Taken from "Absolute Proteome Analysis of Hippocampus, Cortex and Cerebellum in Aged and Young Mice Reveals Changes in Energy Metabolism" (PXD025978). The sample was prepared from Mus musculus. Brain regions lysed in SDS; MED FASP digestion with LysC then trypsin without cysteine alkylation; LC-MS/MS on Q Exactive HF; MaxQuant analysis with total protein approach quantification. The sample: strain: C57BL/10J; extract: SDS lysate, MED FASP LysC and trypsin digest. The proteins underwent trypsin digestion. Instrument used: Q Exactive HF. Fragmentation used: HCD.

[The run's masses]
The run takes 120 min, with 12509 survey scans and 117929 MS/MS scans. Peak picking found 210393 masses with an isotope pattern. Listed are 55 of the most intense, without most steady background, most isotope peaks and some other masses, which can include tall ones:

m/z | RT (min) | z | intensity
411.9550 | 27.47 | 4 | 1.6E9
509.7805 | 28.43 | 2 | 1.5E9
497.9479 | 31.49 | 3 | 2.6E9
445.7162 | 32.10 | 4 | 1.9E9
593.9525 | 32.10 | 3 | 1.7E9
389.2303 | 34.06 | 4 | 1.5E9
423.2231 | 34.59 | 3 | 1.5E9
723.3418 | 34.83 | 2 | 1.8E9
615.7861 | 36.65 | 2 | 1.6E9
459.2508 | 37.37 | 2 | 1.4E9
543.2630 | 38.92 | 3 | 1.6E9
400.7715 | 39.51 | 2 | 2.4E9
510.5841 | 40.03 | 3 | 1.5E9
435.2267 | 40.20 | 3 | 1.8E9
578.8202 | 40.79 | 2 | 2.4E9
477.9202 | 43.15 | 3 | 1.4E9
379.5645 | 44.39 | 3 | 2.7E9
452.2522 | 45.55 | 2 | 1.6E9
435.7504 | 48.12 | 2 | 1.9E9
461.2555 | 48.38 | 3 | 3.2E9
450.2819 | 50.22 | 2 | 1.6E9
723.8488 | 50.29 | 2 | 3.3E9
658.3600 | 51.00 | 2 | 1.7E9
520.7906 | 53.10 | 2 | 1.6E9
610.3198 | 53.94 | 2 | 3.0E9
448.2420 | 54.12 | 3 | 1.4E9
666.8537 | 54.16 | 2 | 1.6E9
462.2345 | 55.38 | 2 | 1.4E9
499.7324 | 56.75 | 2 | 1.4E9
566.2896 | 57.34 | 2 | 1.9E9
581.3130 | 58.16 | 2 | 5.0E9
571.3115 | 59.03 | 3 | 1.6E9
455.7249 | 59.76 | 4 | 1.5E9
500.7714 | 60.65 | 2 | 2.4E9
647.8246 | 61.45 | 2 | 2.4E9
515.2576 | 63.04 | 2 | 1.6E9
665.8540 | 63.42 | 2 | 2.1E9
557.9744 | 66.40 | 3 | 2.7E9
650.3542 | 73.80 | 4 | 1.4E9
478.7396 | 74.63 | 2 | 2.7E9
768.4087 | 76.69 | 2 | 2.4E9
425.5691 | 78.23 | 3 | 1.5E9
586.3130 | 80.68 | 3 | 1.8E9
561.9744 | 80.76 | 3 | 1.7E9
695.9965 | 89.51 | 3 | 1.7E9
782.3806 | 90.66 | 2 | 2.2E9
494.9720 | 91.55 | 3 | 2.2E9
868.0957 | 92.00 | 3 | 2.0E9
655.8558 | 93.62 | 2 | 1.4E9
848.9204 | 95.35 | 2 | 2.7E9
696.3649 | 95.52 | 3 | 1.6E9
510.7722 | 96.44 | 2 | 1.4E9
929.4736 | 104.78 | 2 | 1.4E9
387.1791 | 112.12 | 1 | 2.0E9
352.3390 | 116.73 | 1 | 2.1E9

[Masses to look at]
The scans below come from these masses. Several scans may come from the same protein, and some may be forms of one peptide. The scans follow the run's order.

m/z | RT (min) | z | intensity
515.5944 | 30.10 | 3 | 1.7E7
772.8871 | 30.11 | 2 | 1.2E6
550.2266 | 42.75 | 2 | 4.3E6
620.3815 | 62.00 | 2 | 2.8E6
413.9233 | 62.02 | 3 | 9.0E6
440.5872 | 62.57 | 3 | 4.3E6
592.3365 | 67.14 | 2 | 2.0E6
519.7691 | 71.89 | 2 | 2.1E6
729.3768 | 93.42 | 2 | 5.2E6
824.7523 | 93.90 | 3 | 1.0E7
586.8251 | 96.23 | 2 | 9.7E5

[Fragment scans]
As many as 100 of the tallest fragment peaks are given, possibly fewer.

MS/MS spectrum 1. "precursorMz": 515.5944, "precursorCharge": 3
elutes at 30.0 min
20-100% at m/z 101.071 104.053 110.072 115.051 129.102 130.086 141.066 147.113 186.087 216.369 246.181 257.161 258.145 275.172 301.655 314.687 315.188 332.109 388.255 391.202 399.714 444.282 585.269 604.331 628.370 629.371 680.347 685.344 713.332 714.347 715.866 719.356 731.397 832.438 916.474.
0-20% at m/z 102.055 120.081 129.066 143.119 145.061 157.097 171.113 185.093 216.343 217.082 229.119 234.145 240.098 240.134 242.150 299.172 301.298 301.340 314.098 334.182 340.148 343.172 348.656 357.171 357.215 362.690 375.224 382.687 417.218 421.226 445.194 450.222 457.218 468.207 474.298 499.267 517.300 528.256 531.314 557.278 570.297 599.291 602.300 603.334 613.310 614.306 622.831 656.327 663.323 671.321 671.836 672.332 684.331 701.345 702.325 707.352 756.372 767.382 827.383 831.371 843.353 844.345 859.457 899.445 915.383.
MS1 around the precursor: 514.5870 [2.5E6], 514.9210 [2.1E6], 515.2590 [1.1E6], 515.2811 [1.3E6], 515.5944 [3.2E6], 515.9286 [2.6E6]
Identified fragments:
147.113 → y1+ +K
275.172 → y2+ +Q
388.255 → y3+ +L
517.300 → y4+ +E
604.331 → y5+ +S
719.356 → y6+ +D
832.438 → y7+ +L
622.831 → y10++ +RQQ
680.347 → y11++ +D
715.866 → y12++ +A
115.051 → b2+ +GG
186.087 → b3+ +A
457.218 → b5+ +DR
585.269 → b6+ +Q
713.332 → b7+ +Q
357.171 → b7++
129.102 → y1-H2O+
130.086 → y1-NH3+
257.161 → y2-H2O+
258.145 → y2-NH3+
701.345 → y6-H2O+
702.325 → y6-NH3+
671.836 → y11-NH3++
707.352 → y12-NH3++
348.656 → b7-NH3++
557.278 → a6+
314.098 → int DSE-H2O
332.109 → int DSE
343.172 → int ADR
445.194 → int LDSE
528.256 → int DRQQ
101.071 → imm. Q
102.055 → imm. E
672.332 → y11-NH3++ M+1
Candidate: GGADRQQLDSELQK
Estimated confidence: 99%
Close rivals: nothing close
From: Voltage-dependent R-type calcium channel subunit alpha-1E (Cacna1e, Q61290)

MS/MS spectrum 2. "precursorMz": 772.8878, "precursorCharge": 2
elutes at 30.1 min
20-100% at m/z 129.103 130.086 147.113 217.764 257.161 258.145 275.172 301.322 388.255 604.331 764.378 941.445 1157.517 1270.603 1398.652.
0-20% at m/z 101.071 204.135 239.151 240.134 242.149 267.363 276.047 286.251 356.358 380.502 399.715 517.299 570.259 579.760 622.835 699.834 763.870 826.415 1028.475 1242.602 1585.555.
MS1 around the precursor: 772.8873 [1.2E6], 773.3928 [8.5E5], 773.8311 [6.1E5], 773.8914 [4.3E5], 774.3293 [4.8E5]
The same neutral mass as scan 1, in a different charge state and at about the same time. The peaks in common include scan 1's y1+, y2+, y3+, y4+, y5+ and y10++.
Identified fragments:
147.113 → y1+ +K
275.172 → y2+ +Q
388.255 → y3+ +L
517.299 → y4+ +E
604.331 → y5+ +S
622.835 → y10++
826.415 → b8+
941.445 → b9+ +D
1028.475 → b10+ +S
1157.517 → b11+ +E
1270.603 → b12+ +L
1398.652 → b13+ +Q
699.834 → b13++
129.103 → y1-H2O+
130.086 → y1-NH3+
257.161 → y2-H2O+
258.145 → y2-NH3+
570.259 → b11-H2O++
1242.602 → a12+
764.378 → prec-NH3++
242.149 → int QL
101.071 → imm. Q
Candidate: GGADRQQLDSELQK
Estimated confidence: 99%
Close rivals: nothing close
From: Voltage-dependent R-type calcium channel subunit alpha-1E (Cacna1e, Q61290)

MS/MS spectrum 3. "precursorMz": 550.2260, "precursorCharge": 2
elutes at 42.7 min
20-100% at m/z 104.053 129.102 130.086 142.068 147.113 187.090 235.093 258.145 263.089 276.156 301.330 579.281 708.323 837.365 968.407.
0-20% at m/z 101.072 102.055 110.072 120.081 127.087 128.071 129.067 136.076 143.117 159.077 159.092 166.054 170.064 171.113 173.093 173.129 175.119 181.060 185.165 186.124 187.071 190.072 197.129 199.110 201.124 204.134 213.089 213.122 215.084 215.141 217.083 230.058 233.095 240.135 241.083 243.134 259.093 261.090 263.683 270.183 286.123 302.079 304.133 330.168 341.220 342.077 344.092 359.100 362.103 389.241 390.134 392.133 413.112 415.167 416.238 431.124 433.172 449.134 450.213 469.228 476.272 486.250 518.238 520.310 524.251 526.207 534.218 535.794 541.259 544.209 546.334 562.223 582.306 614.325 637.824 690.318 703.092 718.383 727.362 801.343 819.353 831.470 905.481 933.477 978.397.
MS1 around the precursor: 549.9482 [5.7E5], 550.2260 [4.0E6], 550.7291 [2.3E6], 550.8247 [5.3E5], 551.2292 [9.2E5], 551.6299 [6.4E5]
Identified fragments:
147.113 → y1+ +K
276.156 → y2+ +E
389.241 → y3+ +L
476.272 → y4+ +S
579.281 → y5+ +C
708.323 → y6+ +E
837.365 → y7+ +E
968.407 → y8+ +M
263.089 → b2+ +MM
392.133 → b3+ +E
129.102 → y1-H2O+
130.086 → y1-NH3+
258.145 → y2-H2O+
690.318 → y6-H2O+
819.353 → y7-H2O+
235.093 → a2+
173.129 → int SL-CO
201.124 → int SL
215.141 → int LE-CO
233.095 → int ME-CO
241.083 → int EE-H2O
243.134 → int LE
259.093 → int EE
261.090 → int ME
286.123 → int CSL-H2O
304.133 → int CSL
330.168 → int SLE
344.092 → int EEC-H2O
362.103 → int EEC
390.134 → int MEE
449.134 → int EECS
102.055 → imm. E
104.053 → imm. M
Candidate: MMEECSLEK
Estimated confidence: 99%
Close rivals: nothing close
From: Voltage-dependent R-type calcium channel subunit alpha-1E (Cacna1e, Q61290)

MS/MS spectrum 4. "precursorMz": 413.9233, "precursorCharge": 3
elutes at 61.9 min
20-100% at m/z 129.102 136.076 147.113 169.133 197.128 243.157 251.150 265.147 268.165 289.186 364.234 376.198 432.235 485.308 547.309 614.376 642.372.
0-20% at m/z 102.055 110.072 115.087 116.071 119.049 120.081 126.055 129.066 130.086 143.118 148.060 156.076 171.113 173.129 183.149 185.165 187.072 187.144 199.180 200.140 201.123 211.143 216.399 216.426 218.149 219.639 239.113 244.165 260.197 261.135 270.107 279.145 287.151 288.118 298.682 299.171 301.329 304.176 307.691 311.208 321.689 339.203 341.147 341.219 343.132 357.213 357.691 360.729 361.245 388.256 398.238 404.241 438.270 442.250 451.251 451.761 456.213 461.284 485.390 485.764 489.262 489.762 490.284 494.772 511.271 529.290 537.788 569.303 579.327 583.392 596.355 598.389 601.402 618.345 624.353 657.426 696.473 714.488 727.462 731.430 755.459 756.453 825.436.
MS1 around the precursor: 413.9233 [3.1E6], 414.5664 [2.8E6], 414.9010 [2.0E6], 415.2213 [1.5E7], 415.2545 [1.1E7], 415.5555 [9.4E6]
Identified fragments:
147.113 → y1+ +K
218.149 → y2+ +A
289.186 → y3+ +A
388.256 → y4+ +V
485.308 → y5+ +P
243.157 → y5++
598.389 → y6+ +I
304.176 → b2+ +FR
432.235 → b4+ +GA
529.290 → b5+ +P
265.147 → b5++
642.372 → b6+ +I
321.689 → b6++
755.459 → b7+ +I
129.102 → y1-H2O+
130.086 → y1-NH3+
200.140 → y2-H2O+
201.123 → y2-NH3+
287.151 → b2-NH3+
404.241 → a4+
614.376 → a6+
727.462 → a7+
268.165 → int PVA
339.203 → int GAPI
120.081 → imm. F
Candidate: FRGAPIIPVAAK
Estimated confidence: 99%
Close rivals: nothing close
From: Selenocysteine-specific elongation factor (Eefsec, Q9JHW4)

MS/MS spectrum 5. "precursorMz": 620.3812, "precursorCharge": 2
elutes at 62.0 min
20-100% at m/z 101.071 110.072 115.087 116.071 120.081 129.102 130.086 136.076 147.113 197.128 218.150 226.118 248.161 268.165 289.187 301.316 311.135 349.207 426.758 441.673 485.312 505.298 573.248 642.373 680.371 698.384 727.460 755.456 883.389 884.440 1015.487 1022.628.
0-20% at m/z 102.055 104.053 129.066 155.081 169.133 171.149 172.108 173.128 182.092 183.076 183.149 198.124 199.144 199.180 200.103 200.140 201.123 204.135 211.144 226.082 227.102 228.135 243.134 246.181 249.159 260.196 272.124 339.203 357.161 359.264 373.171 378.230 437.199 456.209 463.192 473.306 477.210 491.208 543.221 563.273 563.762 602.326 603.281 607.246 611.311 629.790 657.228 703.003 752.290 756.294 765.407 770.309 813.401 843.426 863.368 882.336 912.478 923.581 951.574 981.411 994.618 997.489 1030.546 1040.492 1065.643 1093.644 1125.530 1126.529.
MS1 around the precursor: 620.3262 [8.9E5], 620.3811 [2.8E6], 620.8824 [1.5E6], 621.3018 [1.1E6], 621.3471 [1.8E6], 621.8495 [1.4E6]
Same neutral mass as scan 4, in a different charge state and at about the same time. The peaks in common include scan 4's b6+, b7+, y1+, y2+, y3+ and y5+.
Identified fragments:
147.113 → y1+ +K
218.150 → y2+ +A
289.187 → y3+ +A
485.312 → y5+ +PV
642.373 → b6+
755.456 → b7+ +I
378.230 → b7++
426.758 → b8++ +P
951.574 → b9+ +V
1022.628 → b10+ +A
1093.644 → b11+ +A
129.102 → y1-H2O+
130.086 → y1-NH3+
200.140 → y2-H2O+
201.123 → y2-NH3+
727.460 → a7+
923.581 → a9+
994.618 → a10+
226.118 → int GAP
268.165 → int PVA
339.203 → int GAPI
120.081 → imm. F
Candidate: FRGAPIIPVAAK
Estimated confidence: 98%
Close rivals: nothing close
From: Selenocysteine-specific elongation factor (Eefsec, Q9JHW4)

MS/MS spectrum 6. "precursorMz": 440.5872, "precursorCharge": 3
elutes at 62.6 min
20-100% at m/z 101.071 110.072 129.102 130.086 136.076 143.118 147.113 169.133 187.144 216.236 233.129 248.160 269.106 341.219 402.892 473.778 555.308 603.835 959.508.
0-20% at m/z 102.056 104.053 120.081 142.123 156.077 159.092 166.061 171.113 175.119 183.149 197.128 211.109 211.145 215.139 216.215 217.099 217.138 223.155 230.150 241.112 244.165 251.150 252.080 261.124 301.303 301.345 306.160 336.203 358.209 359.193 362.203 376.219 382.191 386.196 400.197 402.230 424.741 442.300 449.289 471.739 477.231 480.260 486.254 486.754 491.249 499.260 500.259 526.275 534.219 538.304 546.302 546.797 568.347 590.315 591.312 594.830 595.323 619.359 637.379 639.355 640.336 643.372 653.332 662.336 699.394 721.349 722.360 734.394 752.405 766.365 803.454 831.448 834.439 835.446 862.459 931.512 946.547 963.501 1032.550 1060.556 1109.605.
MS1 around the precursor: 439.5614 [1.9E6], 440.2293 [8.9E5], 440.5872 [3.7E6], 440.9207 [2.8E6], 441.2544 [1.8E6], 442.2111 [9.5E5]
Identified fragments:
147.113 → y1+ +K
248.160 → y2+ +T
376.219 → y3+ +Q
643.372 → y6+ +GPL
946.547 → y8+ +FR
473.778 → y8++
1109.605 → y9+ +Y
555.308 → y9++
603.835 → y10++ +P
402.892 → y10+++
211.145 → b2+ +IP
734.394 → b6+
831.448 → b7+ +P
129.102 → y1-H2O+
130.086 → y1-NH3+
230.150 → y2-H2O+
358.209 → y3-H2O+
359.193 → y3-NH3+
568.347 → y5-H2O+
546.302 → y9-H2O++
546.797 → y9-NH3++
594.830 → y10-H2O++
595.323 → y10-NH3++
183.149 → a2+
803.454 → a7+
101.071 → imm. Q
120.081 → imm. F
136.076 → imm. Y
Candidate: IPYFRGPLQTK
Estimated confidence: 99%
Close rivals: nothing close
From: Selenocysteine-specific elongation factor (Eefsec, Q9JHW4)

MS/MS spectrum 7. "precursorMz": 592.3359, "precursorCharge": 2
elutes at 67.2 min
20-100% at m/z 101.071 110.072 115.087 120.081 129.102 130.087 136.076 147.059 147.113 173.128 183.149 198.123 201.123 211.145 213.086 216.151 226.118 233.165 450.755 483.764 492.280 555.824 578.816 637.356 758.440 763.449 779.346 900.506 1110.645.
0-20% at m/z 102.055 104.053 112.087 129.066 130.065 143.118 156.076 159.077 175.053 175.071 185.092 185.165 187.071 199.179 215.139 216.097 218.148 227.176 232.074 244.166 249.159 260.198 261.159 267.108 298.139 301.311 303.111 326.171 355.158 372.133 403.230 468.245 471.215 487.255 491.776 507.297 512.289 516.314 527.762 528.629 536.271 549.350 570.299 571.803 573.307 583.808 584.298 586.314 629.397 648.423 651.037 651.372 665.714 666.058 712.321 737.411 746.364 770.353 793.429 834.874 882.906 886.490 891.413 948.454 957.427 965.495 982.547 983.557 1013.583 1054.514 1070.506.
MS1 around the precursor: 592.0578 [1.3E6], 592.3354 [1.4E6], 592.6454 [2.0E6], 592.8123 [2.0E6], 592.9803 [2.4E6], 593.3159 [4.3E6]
Identified fragments:
147.113 → y1+ +K
218.148 → y2+ +A
403.230 → y4+ +AN
516.314 → y5+ +I
629.397 → y6+ +I
758.440 → y7+ +E
886.490 → y8+ +Q
983.557 → y9+ +P
492.280 → y9++
201.123 → b2+ +SL
129.102 → y1-H2O+
130.087 → y1-NH3+
483.764 → y9-NH3++
173.128 → a2+
355.158 → int PQE
468.245 → int LPQE
101.071 → imm. Q
102.055 → imm. E
Candidate: SLPQEIIANAK
Estimated confidence: 99%
Close rivals: nothing close
From: Voltage-dependent R-type calcium channel subunit alpha-1E (Cacna1e, Q61290)

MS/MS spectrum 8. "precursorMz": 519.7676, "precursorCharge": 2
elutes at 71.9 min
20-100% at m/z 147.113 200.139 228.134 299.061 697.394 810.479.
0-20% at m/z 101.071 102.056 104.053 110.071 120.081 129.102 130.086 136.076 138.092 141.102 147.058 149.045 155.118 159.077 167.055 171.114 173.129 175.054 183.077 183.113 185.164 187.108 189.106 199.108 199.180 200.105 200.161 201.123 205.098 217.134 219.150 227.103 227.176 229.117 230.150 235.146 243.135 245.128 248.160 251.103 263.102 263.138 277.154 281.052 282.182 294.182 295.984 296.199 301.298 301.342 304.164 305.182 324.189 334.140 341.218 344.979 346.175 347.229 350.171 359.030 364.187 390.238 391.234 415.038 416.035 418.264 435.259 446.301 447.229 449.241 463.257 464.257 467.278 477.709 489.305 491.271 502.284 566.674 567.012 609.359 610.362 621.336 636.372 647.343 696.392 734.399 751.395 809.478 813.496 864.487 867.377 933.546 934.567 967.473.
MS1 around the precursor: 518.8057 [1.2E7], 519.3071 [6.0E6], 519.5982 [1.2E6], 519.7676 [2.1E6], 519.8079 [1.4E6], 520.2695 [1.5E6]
Identified fragments:
147.113 → y1+ +K
305.182 → y3+ +SA
418.264 → y4+ +I
489.305 → y5+ +A
636.372 → y6+ +F
751.395 → y7+ +D
864.487 → y8+ +I
967.473 → y9+ +C
175.054 → b2+ +AC
129.102 → y1-H2O+
130.086 → y1-NH3+
200.139 → y2-H2O+
201.123 → y2-NH3+
147.058 → a2+
120.081 → imm. F
Candidate: ACIDFAISAK
Estimated confidence: 90%
Close rivals: nothing close
From: Voltage-dependent R-type calcium channel subunit alpha-1E (Cacna1e, Q61290) (or a close relative)

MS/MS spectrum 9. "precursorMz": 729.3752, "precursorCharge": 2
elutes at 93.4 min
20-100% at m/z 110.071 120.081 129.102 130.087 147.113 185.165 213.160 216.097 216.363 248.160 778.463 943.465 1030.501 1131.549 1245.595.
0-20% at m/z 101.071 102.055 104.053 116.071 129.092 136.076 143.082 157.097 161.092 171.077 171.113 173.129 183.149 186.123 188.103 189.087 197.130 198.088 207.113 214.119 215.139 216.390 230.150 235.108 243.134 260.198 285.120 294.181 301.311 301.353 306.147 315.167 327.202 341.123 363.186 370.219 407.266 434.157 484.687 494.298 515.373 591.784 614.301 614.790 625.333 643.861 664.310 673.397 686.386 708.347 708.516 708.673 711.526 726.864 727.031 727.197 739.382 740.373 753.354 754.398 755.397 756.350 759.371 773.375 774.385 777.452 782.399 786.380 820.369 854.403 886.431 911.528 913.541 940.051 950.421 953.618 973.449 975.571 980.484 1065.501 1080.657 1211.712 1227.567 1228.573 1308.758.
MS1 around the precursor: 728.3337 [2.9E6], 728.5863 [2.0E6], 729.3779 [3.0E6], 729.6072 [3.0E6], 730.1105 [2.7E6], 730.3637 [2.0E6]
Identified fragments:
147.113 → y1+ +K
260.198 → y2+ +L
407.266 → y3+ +F
494.298 → y4+ +S
625.333 → y5+ +M
739.382 → y6+ +N
943.465 → y8+ +GF
1030.501 → y9+ +S
1131.549 → y10+ +T
1245.595 → y11+ +N
213.160 → b2+ +LV
327.202 → b3+ +N
129.102 → y1-H2O+
130.087 → y1-NH3+
1227.567 → y11-H2O+
1228.573 → y11-NH3+
614.301 → y11-H2O++
614.790 → y11-NH3++
185.165 → a2+
315.167 → int VNT
104.053 → imm. M
120.081 → imm. F
Candidate: LVNTSGFNMSFLK
Estimated confidence: 99%
Close rivals: nothing close
From: Voltage-dependent R-type calcium channel subunit alpha-1E (Cacna1e, Q61290)

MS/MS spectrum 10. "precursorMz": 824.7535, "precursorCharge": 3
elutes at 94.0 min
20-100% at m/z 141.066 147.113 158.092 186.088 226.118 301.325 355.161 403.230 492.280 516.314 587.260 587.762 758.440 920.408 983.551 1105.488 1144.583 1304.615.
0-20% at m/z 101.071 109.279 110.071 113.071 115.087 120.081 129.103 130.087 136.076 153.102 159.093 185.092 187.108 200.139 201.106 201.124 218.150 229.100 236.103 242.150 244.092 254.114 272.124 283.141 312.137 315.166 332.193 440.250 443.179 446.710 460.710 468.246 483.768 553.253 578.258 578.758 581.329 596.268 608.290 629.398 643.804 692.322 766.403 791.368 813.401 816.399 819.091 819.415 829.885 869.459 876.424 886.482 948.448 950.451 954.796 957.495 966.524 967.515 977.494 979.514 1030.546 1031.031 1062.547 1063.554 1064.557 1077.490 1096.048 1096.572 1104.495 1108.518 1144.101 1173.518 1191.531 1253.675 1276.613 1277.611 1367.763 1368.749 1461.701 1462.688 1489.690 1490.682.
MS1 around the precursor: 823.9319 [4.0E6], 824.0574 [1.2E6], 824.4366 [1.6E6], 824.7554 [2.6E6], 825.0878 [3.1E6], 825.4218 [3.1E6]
Compared with scan 7, this peptide measures about 1288.58 Da heavier. Shared peaks include scan 7's y1+, y2+, y4+, y5+, y6+, y7+, y9+ and y9++. Shifted by that mass: that scan's b2+ to 1489.690 (b13+ here).
Identified fragments:
147.113 → y1+ +K
218.150 → y2+ +A
332.193 → y3+ +N
403.230 → y4+ +A
516.314 → y5+ +I
629.398 → y6+ +I
758.440 → y7+ +E
983.551 → y9+ +PQ
492.280 → y9++
1367.763 → y13+
186.088 → b2+ +NA
283.141 → b3+ +P
1105.488 → b9+
553.253 → b9++
1489.690 → b13+
129.103 → y1-H2O+
130.087 → y1-NH3+
200.139 → y2-H2O+
201.124 → y2-NH3+
315.166 → y3-NH3+
966.524 → y9-NH3+
483.768 → y9-NH3++
1253.675 → y12-NH3+
158.092 → a2+
1077.490 → a9+
1461.701 → a13+
185.092 → int PS
201.106 → int PM-CO
226.118 → int PQ
229.100 → int PM
254.114 → int PSS-H2O
272.124 → int PSS
355.161 → int PQE
468.246 → int LPQE
581.329 → int PQEII
791.368 → int PMFQRM
101.071 → imm. Q
120.081 → imm. F
1490.682 → b13+ M+1
Candidate: NAPMFQRMEPSSLPQEIIANAK
Estimated confidence: 99%
Close rivals: nothing close
From: Voltage-dependent R-type calcium channel subunit alpha-1E (Cacna1e, Q61290)

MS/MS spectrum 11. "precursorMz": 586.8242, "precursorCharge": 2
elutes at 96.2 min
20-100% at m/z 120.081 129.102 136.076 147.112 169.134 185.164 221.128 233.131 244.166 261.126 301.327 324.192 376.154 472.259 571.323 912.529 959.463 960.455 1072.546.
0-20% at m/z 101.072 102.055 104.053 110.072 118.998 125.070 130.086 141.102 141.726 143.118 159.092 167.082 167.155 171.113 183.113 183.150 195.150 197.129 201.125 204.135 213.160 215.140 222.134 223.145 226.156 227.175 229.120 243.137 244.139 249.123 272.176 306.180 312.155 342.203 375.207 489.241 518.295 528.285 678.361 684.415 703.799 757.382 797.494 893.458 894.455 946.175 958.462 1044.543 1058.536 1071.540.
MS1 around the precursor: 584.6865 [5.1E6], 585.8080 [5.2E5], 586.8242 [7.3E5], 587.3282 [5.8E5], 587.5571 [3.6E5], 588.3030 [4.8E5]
Identified fragments:
147.112 → y1+ +K
244.166 → y2+ +P
375.207 → y3+ +M
472.259 → y4+ +P
571.323 → y5+ +V
684.415 → y6+ +L
797.494 → y7+ +L
912.529 → y8+ +D
261.126 → b2+ +M(ox)L
376.154 → b3+ +D
489.241 → b4+ +L
129.102 → y1-H2O+
130.086 → y1-NH3+
226.156 → y2-H2O+
197.129 → b2-CH4SO+
312.155 → b3-CH4SO+
233.131 → a2+
342.203 → int LDL
104.053 → imm. M
Candidate: M(ox)LDLLVPMPK
Estimated confidence: 99%
Close rivals: nothing close
From: Voltage-dependent R-type calcium channel subunit alpha-1E (Cacna1e, Q61290)

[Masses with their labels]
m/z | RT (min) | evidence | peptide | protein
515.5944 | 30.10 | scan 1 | GGADRQQLDSELQK | Cacna1e
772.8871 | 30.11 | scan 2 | GGADRQQLDSELQK | Cacna1e
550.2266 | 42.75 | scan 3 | MMEECSLEK | Cacna1e
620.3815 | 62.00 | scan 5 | FRGAPIIPVAAK | Eefsec
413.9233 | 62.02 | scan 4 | FRGAPIIPVAAK | Eefsec
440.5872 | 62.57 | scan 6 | IPYFRGPLQTK | Eefsec
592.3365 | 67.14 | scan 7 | SLPQEIIANAK | Cacna1e
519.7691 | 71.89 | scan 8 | ACIDFAISAK | Cacna1e (or a close relative)
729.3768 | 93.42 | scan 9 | LVNTSGFNMSFLK | Cacna1e
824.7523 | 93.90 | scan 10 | NAPMFQRMEPSSLPQEIIANAK | Cacna1e
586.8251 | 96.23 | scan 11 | M(ox)LDLLVPMPK | Cacna1e

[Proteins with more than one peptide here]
- Scans 1, 2, 3, 7, 8, 9, 10 and 11: 7 peptides of Voltage-dependent R-type calcium channel subunit alpha-1E (Cacna1e, Q61290). These scans cover residues 1436-1444, 1448-1457, 1567-1579, 1827-1840, 1853-1862 and 1898-1919 of its 2272 residues. 1 of the peptides could also come from a close relative.
- Scans 4, 5 and 6: 2 peptides of Selenocysteine-specific elongation factor (Eefsec, Q9JHW4). These scans cover residues 162-173 and 308-318 of its 583 residues.